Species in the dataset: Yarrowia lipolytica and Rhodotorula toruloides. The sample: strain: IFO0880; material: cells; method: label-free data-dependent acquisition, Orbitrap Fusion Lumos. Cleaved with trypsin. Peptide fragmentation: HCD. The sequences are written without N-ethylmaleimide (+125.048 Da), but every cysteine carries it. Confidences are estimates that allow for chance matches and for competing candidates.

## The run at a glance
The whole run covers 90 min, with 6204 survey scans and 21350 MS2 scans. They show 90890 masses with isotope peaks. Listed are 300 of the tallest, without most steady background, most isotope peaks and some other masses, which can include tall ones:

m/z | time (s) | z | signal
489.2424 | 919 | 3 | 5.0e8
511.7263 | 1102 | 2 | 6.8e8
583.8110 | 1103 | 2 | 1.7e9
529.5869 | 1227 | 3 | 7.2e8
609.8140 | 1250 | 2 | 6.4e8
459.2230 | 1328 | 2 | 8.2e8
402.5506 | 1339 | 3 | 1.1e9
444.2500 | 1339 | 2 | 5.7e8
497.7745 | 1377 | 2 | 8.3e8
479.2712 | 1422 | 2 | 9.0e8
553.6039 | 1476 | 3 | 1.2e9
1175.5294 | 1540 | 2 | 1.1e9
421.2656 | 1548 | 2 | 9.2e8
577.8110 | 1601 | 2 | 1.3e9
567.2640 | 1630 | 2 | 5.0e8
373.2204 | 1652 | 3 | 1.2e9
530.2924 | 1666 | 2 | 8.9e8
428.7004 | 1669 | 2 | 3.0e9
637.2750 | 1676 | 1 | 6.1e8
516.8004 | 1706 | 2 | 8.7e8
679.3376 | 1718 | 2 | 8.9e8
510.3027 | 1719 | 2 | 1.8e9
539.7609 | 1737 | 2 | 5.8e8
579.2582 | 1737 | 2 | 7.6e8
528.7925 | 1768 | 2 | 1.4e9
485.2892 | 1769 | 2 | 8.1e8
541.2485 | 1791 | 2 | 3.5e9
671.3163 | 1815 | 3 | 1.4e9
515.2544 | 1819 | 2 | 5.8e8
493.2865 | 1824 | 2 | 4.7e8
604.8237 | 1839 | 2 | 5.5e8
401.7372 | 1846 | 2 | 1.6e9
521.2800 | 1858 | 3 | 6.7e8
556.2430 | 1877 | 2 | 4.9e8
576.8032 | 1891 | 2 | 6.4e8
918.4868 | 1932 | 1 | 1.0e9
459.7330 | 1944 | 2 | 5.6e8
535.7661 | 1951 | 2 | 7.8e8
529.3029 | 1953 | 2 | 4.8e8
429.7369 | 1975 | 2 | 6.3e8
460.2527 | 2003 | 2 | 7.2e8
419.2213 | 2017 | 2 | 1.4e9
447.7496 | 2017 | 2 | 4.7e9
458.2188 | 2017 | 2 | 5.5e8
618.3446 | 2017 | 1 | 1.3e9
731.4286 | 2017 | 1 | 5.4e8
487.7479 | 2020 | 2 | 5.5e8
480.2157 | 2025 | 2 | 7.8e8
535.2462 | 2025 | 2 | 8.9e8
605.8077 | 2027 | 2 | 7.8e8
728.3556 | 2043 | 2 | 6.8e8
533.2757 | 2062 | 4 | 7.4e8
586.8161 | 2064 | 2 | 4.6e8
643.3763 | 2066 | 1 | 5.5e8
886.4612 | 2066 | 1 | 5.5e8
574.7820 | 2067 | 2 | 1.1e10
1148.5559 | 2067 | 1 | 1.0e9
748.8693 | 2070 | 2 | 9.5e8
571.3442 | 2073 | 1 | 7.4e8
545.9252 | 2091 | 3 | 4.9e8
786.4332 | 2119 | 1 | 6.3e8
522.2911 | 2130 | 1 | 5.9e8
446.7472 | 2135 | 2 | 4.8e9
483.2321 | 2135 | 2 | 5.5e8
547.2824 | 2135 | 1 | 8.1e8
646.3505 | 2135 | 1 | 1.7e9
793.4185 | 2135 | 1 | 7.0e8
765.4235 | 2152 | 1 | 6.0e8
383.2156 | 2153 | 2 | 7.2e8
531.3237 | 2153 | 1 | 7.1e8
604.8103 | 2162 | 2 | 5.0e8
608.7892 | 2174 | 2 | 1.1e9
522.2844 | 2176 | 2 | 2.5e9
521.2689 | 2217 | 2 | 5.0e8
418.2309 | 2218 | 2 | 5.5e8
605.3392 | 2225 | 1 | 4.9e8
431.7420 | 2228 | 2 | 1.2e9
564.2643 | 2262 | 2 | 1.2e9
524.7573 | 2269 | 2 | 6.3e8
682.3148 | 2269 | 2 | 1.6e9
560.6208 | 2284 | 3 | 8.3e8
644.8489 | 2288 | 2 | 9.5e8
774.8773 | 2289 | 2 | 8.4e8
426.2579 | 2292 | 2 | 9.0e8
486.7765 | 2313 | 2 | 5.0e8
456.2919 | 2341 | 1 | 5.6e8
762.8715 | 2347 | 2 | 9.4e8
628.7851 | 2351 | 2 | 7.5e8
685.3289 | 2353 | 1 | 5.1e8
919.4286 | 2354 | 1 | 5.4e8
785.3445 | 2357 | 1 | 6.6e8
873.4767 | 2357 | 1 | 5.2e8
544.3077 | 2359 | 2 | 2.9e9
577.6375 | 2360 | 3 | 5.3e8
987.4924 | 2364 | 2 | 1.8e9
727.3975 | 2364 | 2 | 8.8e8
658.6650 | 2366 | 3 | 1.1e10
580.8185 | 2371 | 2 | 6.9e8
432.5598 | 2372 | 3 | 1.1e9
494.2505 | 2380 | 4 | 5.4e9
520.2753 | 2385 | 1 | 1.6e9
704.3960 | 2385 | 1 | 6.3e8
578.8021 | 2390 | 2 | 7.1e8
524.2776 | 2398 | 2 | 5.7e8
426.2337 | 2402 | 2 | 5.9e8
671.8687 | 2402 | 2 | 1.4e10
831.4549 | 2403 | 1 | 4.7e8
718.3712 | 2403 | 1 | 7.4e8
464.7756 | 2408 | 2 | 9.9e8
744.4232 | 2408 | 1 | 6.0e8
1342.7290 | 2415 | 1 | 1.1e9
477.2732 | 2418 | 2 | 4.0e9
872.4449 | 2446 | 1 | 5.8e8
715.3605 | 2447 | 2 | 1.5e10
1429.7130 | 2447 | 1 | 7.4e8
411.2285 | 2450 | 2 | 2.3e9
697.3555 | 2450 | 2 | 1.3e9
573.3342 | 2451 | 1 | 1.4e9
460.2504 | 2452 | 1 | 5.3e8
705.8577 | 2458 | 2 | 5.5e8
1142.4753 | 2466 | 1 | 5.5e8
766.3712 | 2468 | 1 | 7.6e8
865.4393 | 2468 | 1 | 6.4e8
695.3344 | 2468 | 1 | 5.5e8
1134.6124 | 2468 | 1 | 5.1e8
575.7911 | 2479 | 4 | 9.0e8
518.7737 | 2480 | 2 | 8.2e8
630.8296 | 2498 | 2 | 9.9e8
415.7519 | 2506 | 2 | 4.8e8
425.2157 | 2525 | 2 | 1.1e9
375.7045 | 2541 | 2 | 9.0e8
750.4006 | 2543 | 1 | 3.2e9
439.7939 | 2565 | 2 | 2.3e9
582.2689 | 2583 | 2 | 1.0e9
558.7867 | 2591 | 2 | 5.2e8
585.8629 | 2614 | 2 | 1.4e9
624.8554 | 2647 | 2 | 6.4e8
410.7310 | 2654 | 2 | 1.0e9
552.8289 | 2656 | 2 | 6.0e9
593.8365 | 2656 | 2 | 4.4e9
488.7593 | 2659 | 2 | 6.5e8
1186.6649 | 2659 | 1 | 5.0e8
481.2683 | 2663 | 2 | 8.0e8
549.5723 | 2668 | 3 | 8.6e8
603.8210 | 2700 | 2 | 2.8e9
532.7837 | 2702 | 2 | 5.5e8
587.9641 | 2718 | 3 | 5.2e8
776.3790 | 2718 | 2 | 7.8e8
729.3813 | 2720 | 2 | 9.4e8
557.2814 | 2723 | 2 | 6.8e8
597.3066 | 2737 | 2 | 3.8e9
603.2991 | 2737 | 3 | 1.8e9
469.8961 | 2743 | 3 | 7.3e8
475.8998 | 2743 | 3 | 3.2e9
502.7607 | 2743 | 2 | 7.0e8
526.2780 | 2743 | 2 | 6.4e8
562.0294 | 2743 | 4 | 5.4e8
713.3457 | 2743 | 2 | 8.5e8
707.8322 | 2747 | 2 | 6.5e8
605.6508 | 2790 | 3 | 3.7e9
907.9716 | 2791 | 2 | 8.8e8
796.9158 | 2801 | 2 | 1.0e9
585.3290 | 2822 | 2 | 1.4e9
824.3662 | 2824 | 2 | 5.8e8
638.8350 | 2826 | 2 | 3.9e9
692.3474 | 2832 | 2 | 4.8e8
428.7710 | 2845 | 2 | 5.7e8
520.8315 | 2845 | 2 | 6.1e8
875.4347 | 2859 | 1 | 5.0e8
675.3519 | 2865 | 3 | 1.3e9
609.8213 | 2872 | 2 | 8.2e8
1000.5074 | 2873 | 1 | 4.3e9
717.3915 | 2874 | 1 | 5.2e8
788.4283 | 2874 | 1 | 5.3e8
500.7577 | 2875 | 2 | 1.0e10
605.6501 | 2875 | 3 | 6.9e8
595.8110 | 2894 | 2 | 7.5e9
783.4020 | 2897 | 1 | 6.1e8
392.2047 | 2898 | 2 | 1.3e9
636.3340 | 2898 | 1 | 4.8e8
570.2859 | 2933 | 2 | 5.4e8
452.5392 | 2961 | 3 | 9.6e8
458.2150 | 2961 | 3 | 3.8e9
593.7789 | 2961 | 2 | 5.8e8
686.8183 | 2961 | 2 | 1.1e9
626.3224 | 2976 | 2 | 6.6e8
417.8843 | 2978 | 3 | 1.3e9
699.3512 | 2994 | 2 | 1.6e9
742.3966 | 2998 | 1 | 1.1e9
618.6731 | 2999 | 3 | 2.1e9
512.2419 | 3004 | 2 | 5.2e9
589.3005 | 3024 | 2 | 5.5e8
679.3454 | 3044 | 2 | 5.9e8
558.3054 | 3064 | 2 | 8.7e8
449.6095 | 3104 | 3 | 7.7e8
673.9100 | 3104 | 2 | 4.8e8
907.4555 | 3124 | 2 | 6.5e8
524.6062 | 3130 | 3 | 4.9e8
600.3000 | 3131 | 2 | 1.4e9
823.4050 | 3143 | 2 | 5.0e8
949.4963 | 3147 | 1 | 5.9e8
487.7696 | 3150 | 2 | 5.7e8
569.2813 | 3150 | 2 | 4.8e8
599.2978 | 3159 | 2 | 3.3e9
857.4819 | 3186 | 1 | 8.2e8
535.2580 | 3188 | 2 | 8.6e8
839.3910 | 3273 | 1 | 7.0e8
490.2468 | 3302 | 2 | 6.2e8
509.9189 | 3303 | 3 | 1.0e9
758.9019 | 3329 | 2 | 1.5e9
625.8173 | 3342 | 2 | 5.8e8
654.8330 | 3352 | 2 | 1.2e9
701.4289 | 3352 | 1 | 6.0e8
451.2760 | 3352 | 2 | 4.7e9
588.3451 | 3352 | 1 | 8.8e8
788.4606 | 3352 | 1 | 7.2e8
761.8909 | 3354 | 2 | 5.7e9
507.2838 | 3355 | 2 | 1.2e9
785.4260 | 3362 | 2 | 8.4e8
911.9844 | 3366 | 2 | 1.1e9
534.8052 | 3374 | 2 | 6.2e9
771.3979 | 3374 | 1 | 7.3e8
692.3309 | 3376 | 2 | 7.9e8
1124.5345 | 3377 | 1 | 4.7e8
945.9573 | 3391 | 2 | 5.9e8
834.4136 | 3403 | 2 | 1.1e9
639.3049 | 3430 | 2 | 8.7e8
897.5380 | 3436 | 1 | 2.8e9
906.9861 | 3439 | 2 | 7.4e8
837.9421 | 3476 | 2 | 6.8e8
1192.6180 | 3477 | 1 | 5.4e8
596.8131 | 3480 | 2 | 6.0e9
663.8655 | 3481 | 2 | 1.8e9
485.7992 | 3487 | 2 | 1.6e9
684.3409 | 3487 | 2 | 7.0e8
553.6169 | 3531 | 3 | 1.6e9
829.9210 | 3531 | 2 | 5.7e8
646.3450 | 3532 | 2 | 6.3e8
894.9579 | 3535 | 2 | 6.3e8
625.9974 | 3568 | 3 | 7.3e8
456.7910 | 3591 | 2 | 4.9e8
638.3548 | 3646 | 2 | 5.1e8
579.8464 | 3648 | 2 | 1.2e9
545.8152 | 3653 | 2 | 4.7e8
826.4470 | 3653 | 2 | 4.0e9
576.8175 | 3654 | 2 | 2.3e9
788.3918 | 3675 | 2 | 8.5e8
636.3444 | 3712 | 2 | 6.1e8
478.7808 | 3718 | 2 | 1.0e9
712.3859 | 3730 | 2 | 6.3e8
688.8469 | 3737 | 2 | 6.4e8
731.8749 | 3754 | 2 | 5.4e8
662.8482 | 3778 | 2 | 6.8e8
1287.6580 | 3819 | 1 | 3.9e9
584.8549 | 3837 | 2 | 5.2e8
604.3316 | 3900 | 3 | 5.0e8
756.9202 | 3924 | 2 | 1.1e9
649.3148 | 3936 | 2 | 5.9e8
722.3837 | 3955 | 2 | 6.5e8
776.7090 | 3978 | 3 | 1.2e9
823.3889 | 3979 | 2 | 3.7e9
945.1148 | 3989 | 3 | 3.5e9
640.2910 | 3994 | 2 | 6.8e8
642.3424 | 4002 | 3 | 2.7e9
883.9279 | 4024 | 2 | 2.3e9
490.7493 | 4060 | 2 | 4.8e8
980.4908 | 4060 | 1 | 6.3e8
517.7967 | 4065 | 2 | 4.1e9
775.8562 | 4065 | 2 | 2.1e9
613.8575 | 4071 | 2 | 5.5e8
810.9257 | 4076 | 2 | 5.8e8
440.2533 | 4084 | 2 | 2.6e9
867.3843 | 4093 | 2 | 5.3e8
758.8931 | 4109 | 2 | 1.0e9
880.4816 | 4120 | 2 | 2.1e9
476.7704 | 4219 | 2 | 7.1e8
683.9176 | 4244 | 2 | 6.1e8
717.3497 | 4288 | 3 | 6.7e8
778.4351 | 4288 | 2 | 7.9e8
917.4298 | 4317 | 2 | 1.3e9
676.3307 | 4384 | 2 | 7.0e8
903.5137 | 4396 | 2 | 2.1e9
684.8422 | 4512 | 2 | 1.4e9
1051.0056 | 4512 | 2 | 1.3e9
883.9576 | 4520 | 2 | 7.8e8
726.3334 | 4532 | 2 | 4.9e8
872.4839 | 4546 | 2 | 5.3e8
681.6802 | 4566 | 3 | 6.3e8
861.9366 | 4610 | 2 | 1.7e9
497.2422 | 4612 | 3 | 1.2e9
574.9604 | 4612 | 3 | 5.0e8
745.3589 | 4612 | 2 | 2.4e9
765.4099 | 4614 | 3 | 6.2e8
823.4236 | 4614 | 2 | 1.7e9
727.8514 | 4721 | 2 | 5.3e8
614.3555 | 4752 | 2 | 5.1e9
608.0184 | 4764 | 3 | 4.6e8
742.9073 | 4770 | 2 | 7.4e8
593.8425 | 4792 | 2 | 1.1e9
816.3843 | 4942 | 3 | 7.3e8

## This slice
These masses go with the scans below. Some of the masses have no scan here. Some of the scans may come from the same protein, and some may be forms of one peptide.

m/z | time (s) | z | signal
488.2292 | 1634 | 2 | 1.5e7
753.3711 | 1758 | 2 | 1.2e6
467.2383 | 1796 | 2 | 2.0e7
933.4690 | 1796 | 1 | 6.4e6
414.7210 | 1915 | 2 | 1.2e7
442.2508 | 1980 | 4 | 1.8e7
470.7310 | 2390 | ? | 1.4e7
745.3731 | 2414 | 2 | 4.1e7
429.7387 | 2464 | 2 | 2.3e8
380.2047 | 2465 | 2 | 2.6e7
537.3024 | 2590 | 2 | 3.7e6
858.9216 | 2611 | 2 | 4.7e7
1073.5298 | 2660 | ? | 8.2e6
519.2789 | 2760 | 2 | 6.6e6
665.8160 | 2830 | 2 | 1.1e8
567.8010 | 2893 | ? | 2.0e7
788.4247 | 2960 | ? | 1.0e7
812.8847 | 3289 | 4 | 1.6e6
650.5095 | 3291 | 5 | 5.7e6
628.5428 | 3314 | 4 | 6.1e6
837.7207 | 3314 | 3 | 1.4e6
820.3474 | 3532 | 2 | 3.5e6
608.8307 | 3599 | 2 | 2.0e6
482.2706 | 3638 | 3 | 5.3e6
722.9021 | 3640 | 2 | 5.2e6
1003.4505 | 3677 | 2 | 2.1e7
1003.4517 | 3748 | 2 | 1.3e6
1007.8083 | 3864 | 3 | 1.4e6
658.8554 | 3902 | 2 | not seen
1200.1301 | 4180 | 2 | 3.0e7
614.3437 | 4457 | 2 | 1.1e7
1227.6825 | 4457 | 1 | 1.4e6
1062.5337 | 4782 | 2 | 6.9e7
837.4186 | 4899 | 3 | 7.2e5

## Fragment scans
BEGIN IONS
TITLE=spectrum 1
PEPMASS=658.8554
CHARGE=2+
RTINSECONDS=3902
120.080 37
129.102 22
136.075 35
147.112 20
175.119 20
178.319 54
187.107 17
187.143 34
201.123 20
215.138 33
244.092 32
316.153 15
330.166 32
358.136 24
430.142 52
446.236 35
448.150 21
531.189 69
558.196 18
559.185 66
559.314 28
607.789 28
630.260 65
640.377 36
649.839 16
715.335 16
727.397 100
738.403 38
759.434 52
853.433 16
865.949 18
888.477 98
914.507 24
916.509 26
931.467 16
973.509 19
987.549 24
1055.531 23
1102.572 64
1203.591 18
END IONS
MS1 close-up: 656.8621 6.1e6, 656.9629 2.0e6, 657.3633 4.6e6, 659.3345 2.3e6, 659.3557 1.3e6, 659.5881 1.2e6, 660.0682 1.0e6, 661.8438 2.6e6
Candidates:
- LTDVETVLAEAR, very strong, 99%
From: biotin synthase (RHTO0S_03e03840g, A0A061ALU0)
Assigned peaks:
175.119,y1
187.143,a2
215.138,b2
330.166,b3
446.236,y4
559.314,y5
640.377,y6-H2O
759.434,y7
888.477,y8
987.549,y9
1102.572,y10

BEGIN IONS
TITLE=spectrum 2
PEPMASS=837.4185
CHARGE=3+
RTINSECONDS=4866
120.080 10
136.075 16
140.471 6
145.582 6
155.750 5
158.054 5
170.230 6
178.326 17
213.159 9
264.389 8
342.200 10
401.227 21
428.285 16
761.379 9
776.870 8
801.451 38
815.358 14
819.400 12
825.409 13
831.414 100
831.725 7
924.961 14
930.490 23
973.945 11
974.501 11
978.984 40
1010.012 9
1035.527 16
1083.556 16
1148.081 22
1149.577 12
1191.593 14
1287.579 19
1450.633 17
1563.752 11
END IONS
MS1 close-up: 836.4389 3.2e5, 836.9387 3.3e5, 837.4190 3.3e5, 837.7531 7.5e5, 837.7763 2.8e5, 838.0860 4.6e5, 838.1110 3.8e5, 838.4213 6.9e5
Candidates:
- QSEFAVIREDEYLEPFEPAIK, strong, 90%
From: 1,4-alpha-glucan-branching enzyme (FGENESH: predicted gene_2.602, A0A0K3CA92)
Assigned peaks:
120.080,imm(F)
136.075,imm(Y)
213.159,int VI
401.227,y7^2+
428.285,y4
801.451,y7
831.414,p-H2O^3+
924.961,y15^2+
930.490,y8
974.501,y16^2+
1010.012,y17^2+
1083.556,y18^2+
1148.081,y19^2+
1191.593,y20^2+
1287.579,b11-NH3
1450.633,b12-NH3

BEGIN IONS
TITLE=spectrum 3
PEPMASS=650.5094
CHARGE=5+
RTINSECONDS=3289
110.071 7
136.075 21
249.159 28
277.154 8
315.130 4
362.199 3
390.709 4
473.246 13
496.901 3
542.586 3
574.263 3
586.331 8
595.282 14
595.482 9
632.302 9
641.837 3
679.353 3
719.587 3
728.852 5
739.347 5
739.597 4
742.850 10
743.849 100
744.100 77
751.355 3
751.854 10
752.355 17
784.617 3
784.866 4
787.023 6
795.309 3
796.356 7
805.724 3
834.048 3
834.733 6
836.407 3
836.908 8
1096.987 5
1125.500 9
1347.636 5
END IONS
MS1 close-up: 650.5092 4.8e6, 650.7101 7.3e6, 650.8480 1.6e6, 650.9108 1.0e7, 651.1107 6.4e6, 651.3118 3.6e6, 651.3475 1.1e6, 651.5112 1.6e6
Candidates:
- LYPSRPSPGPECTLHPMTSYEGHLGGPSR, strong, 90%
From: BY PROTMAP: gi|472581817|gb|EMS19532.1| WD repeat protein 82 [Rhodosporidium toruloides NP11] gi|647402554|emb|CDR48787.1| RHTO0S20e01376g1_1 [Rhodosporidium toruloides] (FGENESH: predicted gene_15.57, A0A0K3CR24)
Assigned peaks:
110.071,imm(H)
136.075,imm(Y)
249.159,a2
277.154,b2
362.199,y7^2+
390.709,y8^2+
473.246,y5
496.901,y14^3+
542.586,y15^3+
586.331,y6
595.282,y27^5+
595.482,y27^5+ isotope

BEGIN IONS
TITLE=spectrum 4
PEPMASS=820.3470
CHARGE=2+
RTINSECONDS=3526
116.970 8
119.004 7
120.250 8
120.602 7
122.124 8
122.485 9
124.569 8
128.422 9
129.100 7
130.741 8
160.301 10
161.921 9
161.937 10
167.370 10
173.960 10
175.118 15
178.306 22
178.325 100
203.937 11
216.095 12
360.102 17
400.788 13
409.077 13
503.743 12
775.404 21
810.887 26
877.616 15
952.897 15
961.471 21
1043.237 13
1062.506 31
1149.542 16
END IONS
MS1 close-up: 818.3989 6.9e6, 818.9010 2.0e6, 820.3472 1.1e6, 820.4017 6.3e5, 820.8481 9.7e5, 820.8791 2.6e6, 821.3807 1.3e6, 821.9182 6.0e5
Candidates:
- DEDMSTWTEEQLR, very strong, 98%
From: C3H1-type domain-containing protein (AAT19DRAFT_8957, A0A2T0AIR5)
Assigned peaks:
175.118,y1
360.102,b3
775.404,y6
961.471,y7
1062.506,y8
1149.542,y9

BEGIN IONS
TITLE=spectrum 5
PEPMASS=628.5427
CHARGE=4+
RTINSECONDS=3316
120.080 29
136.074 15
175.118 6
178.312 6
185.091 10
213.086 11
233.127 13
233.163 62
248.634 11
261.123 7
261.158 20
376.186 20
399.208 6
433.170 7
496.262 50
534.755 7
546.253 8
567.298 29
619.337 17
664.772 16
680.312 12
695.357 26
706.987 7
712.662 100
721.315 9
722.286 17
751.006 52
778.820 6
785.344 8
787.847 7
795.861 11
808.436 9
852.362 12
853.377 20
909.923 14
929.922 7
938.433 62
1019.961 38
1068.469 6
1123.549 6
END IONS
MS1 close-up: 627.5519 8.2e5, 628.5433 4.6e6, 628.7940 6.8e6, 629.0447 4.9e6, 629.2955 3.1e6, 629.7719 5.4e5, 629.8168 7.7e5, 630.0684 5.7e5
Candidates:
- LFDPYGLDQSHDGEELQAPSHR, very strong, 99%
From: BY PROTMAP: gi|647395030|emb|CDR36266.1| RHTO0S01e17876g1_1 [Rhodosporidium toruloides] (FGENESH: predicted gene_1.809, A0A0K3C7W9)
Assigned peaks:
120.080,imm(F)
136.074,imm(Y)
175.118,y1
185.091,int PS
213.086,int DP
233.127,int PY-CO
233.163,a2
248.634,y4^2+
261.123,int PY
261.158,b2
376.186,b3
399.208,y3
433.170,int DPYG
496.262,y4
546.253,int PYGLD
567.298,y5
680.312,y18^3+
695.357,y6
712.662,y19^3+
751.006,y20^3+
787.847,b14^2+
795.861,y14^2+
808.436,y7
852.362,b15^2+
853.377,y15^2+
909.923,y16^2+
929.922,y17-NH3^2+
938.433,y17^2+
1019.961,y18^2+
1123.549,y10

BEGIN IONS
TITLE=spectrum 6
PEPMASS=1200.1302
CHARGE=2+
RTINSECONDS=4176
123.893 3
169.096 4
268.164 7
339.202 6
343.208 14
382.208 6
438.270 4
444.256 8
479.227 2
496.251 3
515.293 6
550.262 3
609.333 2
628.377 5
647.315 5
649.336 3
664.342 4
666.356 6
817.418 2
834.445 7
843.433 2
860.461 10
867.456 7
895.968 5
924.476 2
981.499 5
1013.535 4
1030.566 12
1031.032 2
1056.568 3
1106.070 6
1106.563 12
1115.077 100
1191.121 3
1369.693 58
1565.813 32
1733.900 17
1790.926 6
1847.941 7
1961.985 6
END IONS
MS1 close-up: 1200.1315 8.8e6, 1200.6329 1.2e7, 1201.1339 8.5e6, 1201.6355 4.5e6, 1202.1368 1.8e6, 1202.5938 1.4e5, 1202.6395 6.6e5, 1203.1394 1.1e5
Candidates:
- AVPAVNGGPAPVPSEAEEVLATPAR, very strong, 99%
From: Putative phospholipid binding protein (FGENESH: predicted gene_8.412, A0A0K3CNE2)
Assigned peaks:
169.096,int PA
268.164,b3
339.202,b4
343.208,y3
382.208,int PAVN
438.270,b5
444.256,y4
496.251,int PAVNGG
515.293,y5
609.333,b7
628.377,y6
649.336,b8-NH3
666.356,b8
817.418,b10-NH3
834.445,b10
867.456,y17^2+
895.968,y18^2+
924.476,y19^2+
981.499,y20^2+
1013.535,b12-NH3
1030.566,b12
1031.032,y21^2+
1056.568,y10
1106.070,y23-H2O^2+
1106.563,y23-NH3^2+
1115.077,y23^2+
1191.121,p-H2O^2+
1369.693,y13
1565.813,y15
1733.900,y17
1790.926,y18
1847.941,y19
1961.985,y20

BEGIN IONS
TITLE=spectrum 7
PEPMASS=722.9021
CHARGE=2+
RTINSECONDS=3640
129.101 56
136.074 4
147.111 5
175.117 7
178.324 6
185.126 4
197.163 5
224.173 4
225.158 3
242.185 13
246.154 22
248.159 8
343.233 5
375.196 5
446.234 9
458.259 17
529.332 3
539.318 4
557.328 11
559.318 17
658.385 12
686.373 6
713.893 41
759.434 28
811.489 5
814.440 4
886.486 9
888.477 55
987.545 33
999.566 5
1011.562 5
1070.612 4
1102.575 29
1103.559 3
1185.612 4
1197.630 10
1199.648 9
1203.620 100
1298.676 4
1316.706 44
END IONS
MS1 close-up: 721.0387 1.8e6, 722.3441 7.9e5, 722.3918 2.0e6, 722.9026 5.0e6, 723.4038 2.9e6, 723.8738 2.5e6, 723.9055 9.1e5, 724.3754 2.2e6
Relative to scan 1, this peptide measures about 128.09 Da heavier. Recurring here: scan 1's y1, y4, y5, y7, y8, y9 and y10. Moved by the same mass: scan 1's b2 to 343.233 (b3 here), b3 to 458.259 (b4 here).
Candidates:
- KLTDVETVLAEAR, very strong, 99%
From: biotin synthase (RHTO0S_03e03840g, A0A061ALU0)
Assigned peaks:
175.117,y1
185.126,int LA
224.173,b2-H2O
225.158,b2-NH3
242.185,b2
246.154,y2
343.233,b3
375.196,y3
446.234,y4
458.259,b4
529.332,a5
539.318,b5-H2O
557.328,b5
559.318,y5
658.385,y6
686.373,b6
713.893,p-H2O^2+
759.434,y7
886.486,b8
888.477,y8
987.545,y9
999.566,b9
1070.612,b10
1102.575,y10
1185.612,y11-H2O
1199.648,b11
1203.620,y11
1298.676,y12-H2O
1316.706,y12

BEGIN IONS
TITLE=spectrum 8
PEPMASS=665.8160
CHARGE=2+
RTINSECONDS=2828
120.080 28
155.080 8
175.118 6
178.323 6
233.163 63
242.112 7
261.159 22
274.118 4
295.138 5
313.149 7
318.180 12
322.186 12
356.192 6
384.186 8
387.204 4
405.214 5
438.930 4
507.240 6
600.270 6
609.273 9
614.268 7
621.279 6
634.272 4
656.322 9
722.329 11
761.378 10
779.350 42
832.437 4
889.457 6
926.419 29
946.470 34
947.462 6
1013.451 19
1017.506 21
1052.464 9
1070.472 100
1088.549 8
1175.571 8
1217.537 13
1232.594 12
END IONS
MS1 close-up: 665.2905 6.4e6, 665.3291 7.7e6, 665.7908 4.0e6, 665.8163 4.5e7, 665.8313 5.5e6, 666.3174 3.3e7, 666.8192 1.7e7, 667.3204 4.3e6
Candidates:
- LFGSFGTNSGSEK, very strong, 99%
From: Putative phospholipid binding protein (FGENESH: predicted gene_8.412, A0A0K3CNE2)
Assigned peaks:
120.080,imm(F)
233.163,a2
261.159,b2
318.180,b3
387.204,b4-H2O
405.214,b4
507.240,y5
600.270,y12-H2O^2+
609.273,y12^2+
621.279,y6
722.329,y7
779.350,y8
926.419,y9
1013.451,y10
1052.464,y11-H2O
1070.472,y11
1217.537,y12

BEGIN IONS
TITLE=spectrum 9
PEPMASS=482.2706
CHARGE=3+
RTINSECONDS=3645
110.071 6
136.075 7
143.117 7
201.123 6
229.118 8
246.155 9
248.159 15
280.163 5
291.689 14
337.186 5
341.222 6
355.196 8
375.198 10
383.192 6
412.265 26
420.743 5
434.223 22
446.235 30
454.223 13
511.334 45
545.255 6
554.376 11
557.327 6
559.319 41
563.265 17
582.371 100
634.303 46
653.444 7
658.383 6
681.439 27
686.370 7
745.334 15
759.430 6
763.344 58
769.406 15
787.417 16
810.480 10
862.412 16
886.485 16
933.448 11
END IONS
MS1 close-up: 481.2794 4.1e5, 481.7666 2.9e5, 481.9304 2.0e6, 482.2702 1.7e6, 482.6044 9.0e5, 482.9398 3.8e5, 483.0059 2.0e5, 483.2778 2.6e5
The same neutral mass as scan 7, in a different charge state and at about the same time. The peaks in common include that scan's b6, b8, y2, y3, y4, y5, y6 and y7.
Candidates:
- KLTDVETVLAEAR, very strong, 99%
From: biotin synthase (RHTO0S_03e03840g, A0A061ALU0)
Assigned peaks:
246.155,y2
280.163,y5^2+
375.198,y3
446.235,y4
557.327,b5
559.319,y5
658.383,y6
686.370,b6
759.430,y7
769.406,b7-H2O
787.417,b7
886.485,b8

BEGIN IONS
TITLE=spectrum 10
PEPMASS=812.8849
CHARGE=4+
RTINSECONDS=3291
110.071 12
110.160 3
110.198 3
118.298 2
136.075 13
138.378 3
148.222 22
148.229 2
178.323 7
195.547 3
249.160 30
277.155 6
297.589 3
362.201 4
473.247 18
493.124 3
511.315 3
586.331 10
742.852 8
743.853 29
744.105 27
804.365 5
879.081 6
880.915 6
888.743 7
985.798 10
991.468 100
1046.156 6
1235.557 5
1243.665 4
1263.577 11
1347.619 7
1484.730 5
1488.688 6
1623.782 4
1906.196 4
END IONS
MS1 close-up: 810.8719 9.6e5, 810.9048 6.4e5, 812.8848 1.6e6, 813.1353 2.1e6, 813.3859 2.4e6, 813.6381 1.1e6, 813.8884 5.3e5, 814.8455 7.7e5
The same neutral mass as scan 3, in a different charge state and at about the same time. Recurring here: that scan's b2, y5, y6 and y7^2+.
Candidates:
- LYPSRPSPGPECTLHPMTSYEGHLGGPSR, weak, 60%
From: BY PROTMAP: gi|472581817|gb|EMS19532.1| WD repeat protein 82 [Rhodosporidium toruloides NP11] gi|647402554|emb|CDR48787.1| RHTO0S20e01376g1_1 [Rhodosporidium toruloides] (FGENESH: predicted gene_15.57, A0A0K3CR24), if the peptide is right
Assigned peaks:
110.071,imm(H)
136.075,imm(Y)
249.160,a2
277.155,b2
362.201,y7^2+
473.247,y5
586.331,y6
743.853,y27^4+
744.105,y27^4+ isotope
804.365,y15-H2O^2+
880.915,b15^2+
991.468,y27^3+
1263.577,b22^2+
1488.688,y14
1623.782,b14

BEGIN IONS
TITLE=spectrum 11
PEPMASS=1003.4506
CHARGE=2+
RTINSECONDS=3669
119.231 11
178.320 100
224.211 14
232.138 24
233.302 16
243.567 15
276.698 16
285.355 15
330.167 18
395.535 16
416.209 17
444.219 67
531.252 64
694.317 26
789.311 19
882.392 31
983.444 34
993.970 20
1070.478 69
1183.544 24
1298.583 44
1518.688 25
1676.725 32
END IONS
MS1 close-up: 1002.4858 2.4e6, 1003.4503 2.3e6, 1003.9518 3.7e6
Candidates:
- [+42.0106]-SSIGTGYDLSTSTYSPDGR, very strong, 99%
From: Proteasome subunit alpha type (RHTO0S_04e07844g, A0A061AR97)
Assigned peaks:
232.138,y2
330.167,b3
444.219,y4
531.252,y5
694.317,y6
882.392,y8
983.444,y9
1070.478,y10
1183.544,y11
1298.583,y12
1518.688,y14
1676.725,y16

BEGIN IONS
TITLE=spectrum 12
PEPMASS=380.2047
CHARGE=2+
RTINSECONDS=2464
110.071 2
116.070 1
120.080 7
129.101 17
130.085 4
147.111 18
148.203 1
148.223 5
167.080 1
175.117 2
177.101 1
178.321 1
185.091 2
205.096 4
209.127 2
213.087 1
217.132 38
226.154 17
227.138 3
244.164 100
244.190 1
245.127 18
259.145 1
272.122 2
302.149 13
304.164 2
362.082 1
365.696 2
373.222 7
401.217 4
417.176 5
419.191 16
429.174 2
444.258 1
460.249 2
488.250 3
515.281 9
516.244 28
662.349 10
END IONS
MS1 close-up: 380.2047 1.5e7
Candidates:
- PFGVDPK, very strong, 99%
From: C3H1-type domain-containing protein (AAT19DRAFT_8957, A0A2T0AIR5)
Assigned peaks:
120.080,imm(F)
129.101,y1-H2O
130.085,y1-NH3
147.111,y1
177.101,int FG-CO
185.091,int DP-CO
205.096,int FG
213.087,int DP
217.132,a2
226.154,y2-H2O
227.138,y2-NH3
244.164,y2
245.127,b2
272.122,int GVD
302.149,b3
304.164,int FGV
373.222,a4
401.217,b4
419.191,int FGVD
488.250,a5
515.281,y5
516.244,b5
662.349,y6

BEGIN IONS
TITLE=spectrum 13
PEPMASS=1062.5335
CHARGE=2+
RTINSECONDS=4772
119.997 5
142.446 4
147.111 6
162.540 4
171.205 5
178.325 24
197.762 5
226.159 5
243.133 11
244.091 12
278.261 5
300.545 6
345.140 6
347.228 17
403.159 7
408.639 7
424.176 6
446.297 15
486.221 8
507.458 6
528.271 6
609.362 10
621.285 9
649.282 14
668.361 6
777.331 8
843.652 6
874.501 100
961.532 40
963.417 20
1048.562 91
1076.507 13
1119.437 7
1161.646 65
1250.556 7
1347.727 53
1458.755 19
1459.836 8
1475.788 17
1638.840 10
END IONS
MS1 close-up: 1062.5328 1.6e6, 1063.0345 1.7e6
Candidates:
- LEDQYQWLSSPPAYVSLK, very strong, 99%
From: 1,4-alpha-glucan-branching enzyme (FGENESH: predicted gene_2.602, A0A0K3CA92)
Assigned peaks:
147.111,y1
243.133,b2
244.091,int DQ
347.228,y3
446.297,y4
486.221,b4
609.362,y5
621.285,a5
649.282,b5
777.331,b6
874.501,y8
961.532,y9
963.417,b7
1048.562,y10
1076.507,b8
1161.646,y11
1250.556,b10
1347.727,y12
1458.755,y13-NH3
1475.788,y13
1638.840,y14

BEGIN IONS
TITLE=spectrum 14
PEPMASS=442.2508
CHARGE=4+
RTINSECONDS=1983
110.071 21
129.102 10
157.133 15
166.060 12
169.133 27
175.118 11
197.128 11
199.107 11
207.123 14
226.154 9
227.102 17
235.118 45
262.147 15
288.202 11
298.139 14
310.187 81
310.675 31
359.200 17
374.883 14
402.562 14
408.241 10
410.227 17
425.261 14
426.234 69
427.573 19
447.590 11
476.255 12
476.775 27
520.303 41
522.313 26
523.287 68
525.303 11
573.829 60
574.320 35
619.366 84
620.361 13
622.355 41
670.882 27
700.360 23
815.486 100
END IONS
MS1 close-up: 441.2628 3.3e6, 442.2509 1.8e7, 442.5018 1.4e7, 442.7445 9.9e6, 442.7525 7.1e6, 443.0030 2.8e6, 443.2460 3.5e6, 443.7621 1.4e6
Candidates:
- KPEAPPPPHPVPPHLR, very strong, 99%
From: methionyl-tRNA formyltransferase (RHTO0S_13e05534g, A0A061BJC3)
Assigned peaks:
110.071,imm(H)
169.133,int PV-CO
175.118,y1
197.128,int PV
199.107,int PE-CO
207.123,int PH-CO
226.154,b2
227.102,int PE
235.118,int PH
262.147,b5^2+
288.202,y2
298.139,int PEA
310.187,y5^2+
310.675,b6^2+
359.200,b7^2+
410.227,y15^4+
425.261,y3
426.234,b4
447.590,y12^3+
476.255,b9^2+
476.775,y8^2+
522.313,y4
523.287,b5
525.303,y9^2+
573.829,y10^2+
574.320,b11^2+
619.366,y5
622.355,y11^2+
670.882,y12^2+
700.360,b7-NH3
815.486,y7

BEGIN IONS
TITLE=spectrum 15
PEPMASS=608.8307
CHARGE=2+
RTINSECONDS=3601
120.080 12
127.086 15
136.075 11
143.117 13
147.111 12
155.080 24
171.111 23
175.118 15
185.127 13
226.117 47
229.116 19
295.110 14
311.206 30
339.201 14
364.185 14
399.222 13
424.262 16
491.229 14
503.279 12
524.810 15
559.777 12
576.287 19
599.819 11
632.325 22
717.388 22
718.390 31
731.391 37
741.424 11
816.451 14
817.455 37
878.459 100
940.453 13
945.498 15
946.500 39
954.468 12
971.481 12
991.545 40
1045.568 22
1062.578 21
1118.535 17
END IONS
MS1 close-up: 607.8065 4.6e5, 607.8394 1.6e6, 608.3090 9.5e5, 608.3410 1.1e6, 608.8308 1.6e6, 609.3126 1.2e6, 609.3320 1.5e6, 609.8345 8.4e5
Candidates:
- GPALFVEGEGLK, very strong, 99%
From: Mediator of RNA polymerase II transcription subunit 13 (AAT19DRAFT_8442, A0A2T0AHA4)
Assigned peaks:
120.080,imm(F)
127.086,a2
147.111,y1
155.080,b2
185.127,int AL
226.117,b3
229.116,int VE
311.206,a4
339.201,b4
503.279,y5
599.819,p-H2O^2+
632.325,y6
731.391,y7
878.459,y8
991.545,y9
1062.578,y10
Probably co-isolated: VAVEVDASGLVR, charge 2, m/z 607.84; its peaks: b2 171.111, y1 175.118, b4 399.222, y7 717.388, y8 816.451, y9 945.498

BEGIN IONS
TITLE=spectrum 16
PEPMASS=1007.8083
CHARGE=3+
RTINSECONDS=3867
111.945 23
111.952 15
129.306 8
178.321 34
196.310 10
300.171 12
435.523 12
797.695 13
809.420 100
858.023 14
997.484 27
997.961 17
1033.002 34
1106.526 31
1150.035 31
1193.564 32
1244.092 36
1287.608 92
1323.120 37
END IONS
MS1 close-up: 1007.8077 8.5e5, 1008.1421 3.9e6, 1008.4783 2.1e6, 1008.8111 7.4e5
Candidates:
- AGTFASTSSFASSSDPSASTSNPFSTIRPR, strong, 90%
From: Mediator of RNA polymerase II transcription subunit 13 (AAT19DRAFT_8442, A0A2T0AHA4)
Assigned peaks:
809.420,y15^2+
997.484,y19^2+
1033.002,y20^2+
1106.526,y21^2+
1150.035,y22^2+
1193.564,y23^2+
1244.092,y24^2+
1287.608,y25^2+
1323.120,y26^2+

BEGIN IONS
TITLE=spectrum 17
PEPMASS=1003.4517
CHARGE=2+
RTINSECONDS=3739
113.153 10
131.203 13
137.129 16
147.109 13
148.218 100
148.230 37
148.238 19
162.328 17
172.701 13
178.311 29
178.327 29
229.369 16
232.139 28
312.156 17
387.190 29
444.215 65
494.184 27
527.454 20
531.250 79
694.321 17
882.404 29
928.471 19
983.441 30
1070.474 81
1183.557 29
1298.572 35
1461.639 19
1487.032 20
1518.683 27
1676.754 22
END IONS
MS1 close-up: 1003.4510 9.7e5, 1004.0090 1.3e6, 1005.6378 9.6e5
Same precursor as scan 11. The peaks in common include scan 11's y6, y8, y9, y10, y11, y12, y14 and y16.
Candidates:
- [+42.0106]-SSIGTGYDLSTSTYSPDGR, very strong, 99%
From: Proteasome subunit alpha type (RHTO0S_04e07844g, A0A061AR97)
Assigned peaks:
232.139,y2
312.156,b3-H2O
387.190,b4
444.215,y4
531.250,y5
694.321,y6
882.404,y8
983.441,y9
1070.474,y10
1183.557,y11
1298.572,y12
1461.639,y13
1518.683,y14
1676.754,y16

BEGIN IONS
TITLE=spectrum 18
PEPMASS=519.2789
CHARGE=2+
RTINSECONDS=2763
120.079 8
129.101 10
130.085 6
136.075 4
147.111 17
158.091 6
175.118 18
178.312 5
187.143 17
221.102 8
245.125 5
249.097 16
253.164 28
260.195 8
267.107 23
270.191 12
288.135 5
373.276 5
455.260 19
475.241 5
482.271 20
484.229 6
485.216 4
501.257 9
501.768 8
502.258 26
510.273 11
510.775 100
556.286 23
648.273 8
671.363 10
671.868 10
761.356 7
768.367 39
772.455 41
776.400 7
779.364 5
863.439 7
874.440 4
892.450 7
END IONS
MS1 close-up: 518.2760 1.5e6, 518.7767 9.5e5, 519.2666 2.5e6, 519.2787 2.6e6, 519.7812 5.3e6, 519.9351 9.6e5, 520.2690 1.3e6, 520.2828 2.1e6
Candidates:
- LRPDFFSR, weak, 50%
From: BY PROTMAP: gi|342319999|gb|EGU11943.1| Lipid phosphate phosphatase 1 [Rhodotorula glutinis ATCC 204091] (FGENESH: predicted gene_9.62, A0A0K3CKA2), if the peptide is right
Assigned peaks:
120.079,imm(F)
158.091,y1-NH3
175.118,y1
245.125,y2-NH3
253.164,b2-NH3
270.191,b2
482.271,b4
510.273,p-H2O^2+
556.286,y4
768.367,y6
776.400,b6
863.439,b7

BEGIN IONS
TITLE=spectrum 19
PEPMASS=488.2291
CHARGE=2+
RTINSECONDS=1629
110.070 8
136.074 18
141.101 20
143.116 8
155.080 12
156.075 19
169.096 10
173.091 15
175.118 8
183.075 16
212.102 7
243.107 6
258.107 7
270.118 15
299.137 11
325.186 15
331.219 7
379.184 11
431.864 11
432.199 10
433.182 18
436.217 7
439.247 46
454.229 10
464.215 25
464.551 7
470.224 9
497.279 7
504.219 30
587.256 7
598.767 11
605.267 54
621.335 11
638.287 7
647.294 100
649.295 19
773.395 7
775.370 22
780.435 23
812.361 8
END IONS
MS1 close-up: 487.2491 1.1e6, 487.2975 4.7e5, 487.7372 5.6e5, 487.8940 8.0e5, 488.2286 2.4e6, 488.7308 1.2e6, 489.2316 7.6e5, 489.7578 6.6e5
Candidates:
- EAGLTAYNH, very strong, 99%
From: biotin synthase (RHTO0S_03e03840g, A0A061ALU0)
Assigned peaks:
110.070,imm(H)
136.074,imm(Y)
156.075,y1
173.091,a2
183.075,b2-H2O
258.107,b3
270.118,y2
379.184,y7-H2O^2+
433.182,y3
454.229,b5-H2O
504.219,y4
587.256,y5-H2O
605.267,y5
775.370,y7

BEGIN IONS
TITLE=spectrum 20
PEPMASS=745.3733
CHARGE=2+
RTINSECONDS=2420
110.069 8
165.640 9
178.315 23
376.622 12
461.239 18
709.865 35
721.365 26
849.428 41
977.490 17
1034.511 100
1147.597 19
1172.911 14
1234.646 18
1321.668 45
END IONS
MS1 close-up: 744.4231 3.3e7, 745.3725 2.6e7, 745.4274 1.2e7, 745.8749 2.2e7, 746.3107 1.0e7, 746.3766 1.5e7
Candidates:
- APSSLGQQSMTNLR, very strong, 99%
From: Putative phospholipid binding protein (FGENESH: predicted gene_8.412, A0A0K3CNE2)
Assigned peaks:
709.865,y13^2+
721.365,y6
849.428,y7
977.490,y8
1034.511,y9
1147.597,y10
1234.646,y11
1321.668,y12

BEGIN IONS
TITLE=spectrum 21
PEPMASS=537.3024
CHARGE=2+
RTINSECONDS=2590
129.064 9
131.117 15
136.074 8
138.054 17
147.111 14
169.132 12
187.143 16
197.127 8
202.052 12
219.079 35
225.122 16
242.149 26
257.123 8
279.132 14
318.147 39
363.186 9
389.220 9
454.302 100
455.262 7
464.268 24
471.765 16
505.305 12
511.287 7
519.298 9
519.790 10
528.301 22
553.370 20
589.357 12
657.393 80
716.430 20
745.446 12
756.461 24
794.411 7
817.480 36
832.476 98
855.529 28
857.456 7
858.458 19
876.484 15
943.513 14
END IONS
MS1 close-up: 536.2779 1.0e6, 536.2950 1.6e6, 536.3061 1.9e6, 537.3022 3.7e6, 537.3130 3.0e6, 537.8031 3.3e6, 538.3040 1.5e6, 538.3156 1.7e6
Candidates:
- GAQTYVPPLK, very strong, 99%
From: methionyl-tRNA formyltransferase (RHTO0S_13e05534g, A0A061BJC3)
Assigned peaks:
129.064,b2
136.074,imm(Y)
147.111,y1
257.123,b3
454.302,y4
464.268,y8-H2O^2+
528.301,p-H2O^2+
553.370,y5
716.430,y6
817.480,y7
Probably co-isolated: LQSGVLLSEK, charge 2, m/z 537.31; its peaks: b2 242.149, y3 363.186, y5 589.357, y7 745.446, y8 832.476

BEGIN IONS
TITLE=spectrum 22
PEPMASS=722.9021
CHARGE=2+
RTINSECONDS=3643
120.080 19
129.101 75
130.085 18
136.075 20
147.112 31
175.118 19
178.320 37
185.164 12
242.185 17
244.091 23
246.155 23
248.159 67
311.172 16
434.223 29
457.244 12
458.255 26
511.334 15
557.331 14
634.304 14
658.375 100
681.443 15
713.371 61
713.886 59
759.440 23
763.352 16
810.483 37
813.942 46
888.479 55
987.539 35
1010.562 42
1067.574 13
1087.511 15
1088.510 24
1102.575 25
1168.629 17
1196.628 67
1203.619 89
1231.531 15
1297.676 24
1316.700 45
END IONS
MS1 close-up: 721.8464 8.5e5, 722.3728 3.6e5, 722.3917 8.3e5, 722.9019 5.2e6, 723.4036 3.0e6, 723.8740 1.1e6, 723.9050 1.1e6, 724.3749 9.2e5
Same precursor as scan 7 and at about the same time. Recurring here: scan 7's y2, y6, y7, y8, y9, y10, y11 and y12.
Candidates:
- KLTDVETVLAEAR, very strong, 99%
From: biotin synthase (RHTO0S_03e03840g, A0A061ALU0)
Assigned peaks:
175.118,y1
242.185,b2
246.155,y2
458.255,b4
557.331,b5
658.375,y6
713.886,p-H2O^2+
759.440,y7
888.479,y8
987.539,y9
1102.575,y10
1203.619,y11
1316.700,y12

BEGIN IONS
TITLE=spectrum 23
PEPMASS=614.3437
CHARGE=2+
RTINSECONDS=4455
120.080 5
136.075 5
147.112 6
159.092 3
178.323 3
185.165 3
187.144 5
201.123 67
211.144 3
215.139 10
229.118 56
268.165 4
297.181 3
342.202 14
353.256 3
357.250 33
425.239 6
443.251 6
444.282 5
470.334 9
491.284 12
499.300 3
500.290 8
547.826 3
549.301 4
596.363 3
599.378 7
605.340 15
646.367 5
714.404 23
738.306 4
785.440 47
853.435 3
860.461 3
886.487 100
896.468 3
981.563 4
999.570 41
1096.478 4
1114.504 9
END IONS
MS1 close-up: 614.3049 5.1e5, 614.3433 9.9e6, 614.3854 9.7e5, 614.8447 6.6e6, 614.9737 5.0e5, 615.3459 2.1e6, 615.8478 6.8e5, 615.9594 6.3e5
Candidates:
- DLLTADELPIK, very strong, 99%
From: DDH domain-containing protein (AAT19DRAFT_9935, A0A2T0A1E4)
Assigned peaks:
147.112,y1
187.144,int LT-CO
201.123,a2
211.144,int LP
215.139,int LT
229.118,b2
342.202,b3
357.250,y3
425.239,b4-H2O
443.251,b4
470.334,y4
491.284,y9-H2O^2+
500.290,y9^2+
547.826,y10-H2O^2+
599.378,y5
605.340,p-H2O^2+
714.404,y6
785.440,y7
853.435,b8-H2O
886.487,y8
981.563,y9-H2O
999.570,y9

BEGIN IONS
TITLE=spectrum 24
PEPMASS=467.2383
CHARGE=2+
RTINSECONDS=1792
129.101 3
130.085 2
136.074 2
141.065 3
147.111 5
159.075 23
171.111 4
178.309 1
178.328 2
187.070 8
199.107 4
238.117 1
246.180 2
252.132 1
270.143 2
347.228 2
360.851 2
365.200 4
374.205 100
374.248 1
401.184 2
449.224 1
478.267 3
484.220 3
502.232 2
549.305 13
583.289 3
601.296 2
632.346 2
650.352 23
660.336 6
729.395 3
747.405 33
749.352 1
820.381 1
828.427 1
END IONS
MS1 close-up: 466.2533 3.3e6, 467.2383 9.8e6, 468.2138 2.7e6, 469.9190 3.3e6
Candidates:
- DAPTAMTVK, very strong, 99%
From: Putative phospholipid binding protein (FGENESH: predicted gene_8.412, A0A0K3CNE2)
Assigned peaks:
129.101,y1-H2O
130.085,y1-NH3
147.111,y1
159.075,a2
171.111,int PT-CO
187.070,b2
199.107,int PT
246.180,y2
252.132,int APT-H2O
270.143,int APT
347.228,y3
365.200,y7-H2O^2+
374.205,y7^2+
401.184,int PTAM
478.267,y4
502.232,int PTAMT
549.305,y5
601.296,int PTAMTV
632.346,y6-H2O
650.352,y6
729.395,y7-H2O
747.405,y7

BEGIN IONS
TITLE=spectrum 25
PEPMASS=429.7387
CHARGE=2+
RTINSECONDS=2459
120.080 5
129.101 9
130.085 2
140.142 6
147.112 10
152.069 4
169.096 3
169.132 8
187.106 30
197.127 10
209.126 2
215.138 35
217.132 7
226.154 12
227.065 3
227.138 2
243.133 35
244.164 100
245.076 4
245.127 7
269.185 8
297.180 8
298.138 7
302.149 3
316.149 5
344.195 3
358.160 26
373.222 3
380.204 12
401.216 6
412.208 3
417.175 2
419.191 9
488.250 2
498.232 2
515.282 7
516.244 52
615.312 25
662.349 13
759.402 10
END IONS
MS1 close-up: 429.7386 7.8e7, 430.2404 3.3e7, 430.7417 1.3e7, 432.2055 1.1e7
Against scan 12, the neutral mass is about 99.07 Da heavier. The two peak together, so the shorter may have broken off the longer in the ion source. Shared peaks include scan 12's y1, y2, y5 and y6. Shifted by that mass: scan 12's b2 to 344.195 (b3 here), b3 to 401.216 (b4 here), b5 to 615.312 (b6 here).
Candidates:
- VPFGVDPK, very strong, 99%
From: C3H1-type domain-containing protein (AAT19DRAFT_8957, A0A2T0AIR5)
Assigned peaks:
120.080,imm(F)
129.101,y1-H2O
130.085,y1-NH3
147.112,y1
169.132,a2
197.127,b2
217.132,int PF-CO
226.154,y2-H2O
227.138,y2-NH3
244.164,y2
245.127,int PF
302.149,int PFG
344.195,b3
373.222,a4
380.204,y7^2+
401.216,b4
419.191,int FGVD
515.282,y5
516.244,int PFGVD
615.312,b6
662.349,y6
759.402,y7

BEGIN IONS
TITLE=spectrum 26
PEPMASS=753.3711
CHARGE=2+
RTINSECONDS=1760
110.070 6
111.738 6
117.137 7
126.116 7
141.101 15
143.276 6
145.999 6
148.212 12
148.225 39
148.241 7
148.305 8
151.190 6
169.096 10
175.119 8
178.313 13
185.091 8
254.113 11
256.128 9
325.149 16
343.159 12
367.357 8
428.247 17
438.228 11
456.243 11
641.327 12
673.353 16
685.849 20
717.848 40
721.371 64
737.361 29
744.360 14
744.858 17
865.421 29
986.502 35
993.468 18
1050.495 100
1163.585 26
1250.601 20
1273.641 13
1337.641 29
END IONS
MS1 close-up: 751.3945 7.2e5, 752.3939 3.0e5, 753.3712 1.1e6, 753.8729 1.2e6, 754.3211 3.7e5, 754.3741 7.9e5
Compared with scan 20, this peptide measures about 16.00 Da heavier. Moved by the same mass: that scan's y6 to 737.361, y7 to 865.421, y8 to 993.468, y9 to 1050.495, y10 to 1163.585.
Candidates:
- APSSLGQQSM[+15.9949]TNLR, very strong, 99%
From: Putative phospholipid binding protein (FGENESH: predicted gene_8.412, A0A0K3CNE2)
Assigned peaks:
141.101,a2
169.096,b2
175.119,y1
185.091,int PS
256.128,b3
325.149,b4-H2O
343.159,b4
428.247,a5
438.228,b5-H2O
456.243,b5
641.327,b7
685.849,y13-CH4SO^2+
717.848,y13^2+
721.371,p-CH4SO^2+
737.361,y6
744.360,p-H2O^2+
744.858,p-NH3^2+
865.421,y7
986.502,y9-CH4SO
993.468,y8
1050.495,y9
1163.585,y10
1250.601,y11
1273.641,y12-CH4SO
1337.641,y12

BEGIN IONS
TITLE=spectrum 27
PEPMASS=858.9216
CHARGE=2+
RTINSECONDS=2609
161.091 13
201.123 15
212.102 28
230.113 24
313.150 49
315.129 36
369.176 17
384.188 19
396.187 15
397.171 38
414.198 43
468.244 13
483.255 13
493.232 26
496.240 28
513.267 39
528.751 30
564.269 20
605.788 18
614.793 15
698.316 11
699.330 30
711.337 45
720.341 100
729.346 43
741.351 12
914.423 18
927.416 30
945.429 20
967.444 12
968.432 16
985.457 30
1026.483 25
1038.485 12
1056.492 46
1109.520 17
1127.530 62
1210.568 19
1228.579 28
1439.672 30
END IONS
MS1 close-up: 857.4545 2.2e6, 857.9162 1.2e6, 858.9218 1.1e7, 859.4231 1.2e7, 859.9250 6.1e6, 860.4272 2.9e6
Candidates:
- QGEVVGESQAAATQTVAA, very strong, 99%
From: biotin synthase (RHTO0S_03e03840g, A0A061ALU0)
Assigned peaks:
161.091,y2
201.123,int TV
212.102,int TQ-H2O
230.113,int TQ
315.129,b3
396.187,b4-H2O
397.171,b4-NH3
414.198,b4
496.240,b5-NH3
513.267,b5
699.330,b7
914.423,b9
967.444,b10-H2O
968.432,b10-NH3
985.457,b10
1038.485,b11-H2O
1056.492,b11
1109.520,b12-H2O
1127.530,b12
1210.568,b13-H2O
1228.579,b13
1439.672,b15-H2O

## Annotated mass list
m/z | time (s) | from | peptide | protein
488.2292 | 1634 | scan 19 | EAGLTAYNH | biotin synthase (A0A061ALU0)
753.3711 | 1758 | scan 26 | APSSLGQQSM[+15.9949]TNLR | Putative phospholipid binding protein (A0A0K3CNE2)
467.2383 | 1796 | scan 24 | DAPTAMTVK | Putative phospholipid binding protein (A0A0K3CNE2)
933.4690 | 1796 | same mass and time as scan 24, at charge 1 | DAPTAMTVK | Putative phospholipid binding protein (A0A0K3CNE2)
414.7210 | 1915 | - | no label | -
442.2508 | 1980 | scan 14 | KPEAPPPPHPVPPHLR | methionyl-tRNA formyltransferase (A0A061BJC3)
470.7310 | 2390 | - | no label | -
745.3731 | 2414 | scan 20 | APSSLGQQSMTNLR | Putative phospholipid binding protein (A0A0K3CNE2)
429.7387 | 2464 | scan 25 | VPFGVDPK | C3H1-type domain-containing protein (A0A2T0AIR5)
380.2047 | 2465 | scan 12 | PFGVDPK | C3H1-type domain-containing protein (A0A2T0AIR5)
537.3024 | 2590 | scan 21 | GAQTYVPPLK | methionyl-tRNA formyltransferase (A0A061BJC3)
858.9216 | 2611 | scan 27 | QGEVVGESQAAATQTVAA | biotin synthase (A0A061ALU0)
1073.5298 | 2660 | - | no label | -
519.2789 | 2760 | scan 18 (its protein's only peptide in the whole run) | LRPDFFSR (uncertain) | BY PROTMAP: gi|342319999|gb|EGU11943.1| Lipid phosphate phosphatase 1 [Rhodotorula glutinis ATCC 204091] (A0A0K3CKA2), if the peptide is right (rests on one peptide)
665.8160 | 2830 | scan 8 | LFGSFGTNSGSEK | Putative phospholipid binding protein (A0A0K3CNE2)
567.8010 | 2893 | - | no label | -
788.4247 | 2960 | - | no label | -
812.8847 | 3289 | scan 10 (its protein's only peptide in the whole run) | LYPSRPSPGPECTLHPMTSYEGHLGGPSR (uncertain) | BY PROTMAP: gi|472581817|gb|EMS19532.1| WD repeat protein 82 [Rhodosporidium toruloides NP11] gi|647402554|emb|CDR48787.1| RHTO0S20e01376g1_1 [Rhodosporidium toruloides] (A0A0K3CR24), if the peptide is right (rests on one peptide)
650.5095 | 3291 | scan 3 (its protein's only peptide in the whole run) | LYPSRPSPGPECTLHPMTSYEGHLGGPSR | BY PROTMAP: gi|472581817|gb|EMS19532.1| WD repeat protein 82 [Rhodosporidium toruloides NP11] gi|647402554|emb|CDR48787.1| RHTO0S20e01376g1_1 [Rhodosporidium toruloides] (A0A0K3CR24) (rests on one peptide)
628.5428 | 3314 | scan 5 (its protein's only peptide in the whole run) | LFDPYGLDQSHDGEELQAPSHR | BY PROTMAP: gi|647395030|emb|CDR36266.1| RHTO0S01e17876g1_1 [Rhodosporidium toruloides] (A0A0K3C7W9) (rests on one peptide)
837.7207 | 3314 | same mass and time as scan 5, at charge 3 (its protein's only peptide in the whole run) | LFDPYGLDQSHDGEELQAPSHR | BY PROTMAP: gi|647395030|emb|CDR36266.1| RHTO0S01e17876g1_1 [Rhodosporidium toruloides] (A0A0K3C7W9) (rests on one peptide)
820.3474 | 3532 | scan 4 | DEDMSTWTEEQLR | C3H1-type domain-containing protein (A0A2T0AIR5)
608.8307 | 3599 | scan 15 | GPALFVEGEGLK | Mediator of RNA polymerase II transcription subunit 13 (A0A2T0AHA4)
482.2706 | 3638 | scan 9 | KLTDVETVLAEAR | biotin synthase (A0A061ALU0)
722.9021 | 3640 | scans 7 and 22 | KLTDVETVLAEAR | biotin synthase (A0A061ALU0)
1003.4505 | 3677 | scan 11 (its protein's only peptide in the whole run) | [+42.0106]-SSIGTGYDLSTSTYSPDGR | Proteasome subunit alpha type (A0A061AR97) (rests on one peptide)
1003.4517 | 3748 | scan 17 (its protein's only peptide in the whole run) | [+42.0106]-SSIGTGYDLSTSTYSPDGR | Proteasome subunit alpha type (A0A061AR97) (rests on one peptide)
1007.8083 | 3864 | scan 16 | AGTFASTSSFASSSDPSASTSNPFSTIRPR | Mediator of RNA polymerase II transcription subunit 13 (A0A2T0AHA4)
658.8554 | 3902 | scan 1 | LTDVETVLAEAR | biotin synthase (A0A061ALU0)
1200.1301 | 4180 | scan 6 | AVPAVNGGPAPVPSEAEEVLATPAR | Putative phospholipid binding protein (A0A0K3CNE2)
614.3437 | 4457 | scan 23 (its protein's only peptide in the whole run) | DLLTADELPIK | DDH domain-containing protein (A0A2T0A1E4) (rests on one peptide)
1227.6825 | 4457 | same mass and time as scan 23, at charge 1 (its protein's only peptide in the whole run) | DLLTADELPIK | DDH domain-containing protein (A0A2T0A1E4) (rests on one peptide)
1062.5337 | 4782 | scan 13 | LEDQYQWLSSPPAYVSLK | 1,4-alpha-glucan-branching enzyme (A0A0K3CA92)
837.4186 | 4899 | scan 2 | QSEFAVIREDEYLEPFEPAIK | 1,4-alpha-glucan-branching enzyme (A0A0K3CA92)

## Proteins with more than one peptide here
- Scans 1, 7, 9, 19, 22 and 27: 4 peptides of biotin synthase (RHTO0S_03e03840g, A0A061ALU0). These scans cover residues 121-133, 193-201 and 393-410 of its 410 residues.
- Scans 2 and 13: 2 peptides of 1,4-alpha-glucan-branching enzyme (FGENESH: predicted gene_2.602, A0A0K3CA92). These scans cover residues 18-38 and 586-603 of its 693 residues.
- Scans 4, 12 and 25: 3 peptides of C3H1-type domain-containing protein (AAT19DRAFT_8957, A0A2T0AIR5). These scans cover residues 88-95 and 145-157 of its 361 residues.
- Scans 6, 8, 20, 24 and 26: 4 peptides of Putative phospholipid binding protein (FGENESH: predicted gene_8.412, A0A0K3CNE2). These scans cover residues 265-289, 751-764, 920-932 and 954-962 of its 1354 residues.
- Scans 14 and 21: 2 peptides of methionyl-tRNA formyltransferase (RHTO0S_13e05534g, A0A061BJC3). These scans cover residues 91-100 and 420-435 of its 449 residues.
- Scans 15 and 16: 2 peptides of Mediator of RNA polymerase II transcription subunit 13 (AAT19DRAFT_8442, A0A2T0AHA4). These scans cover residues 107-136 and 164-175 of its 1990 residues.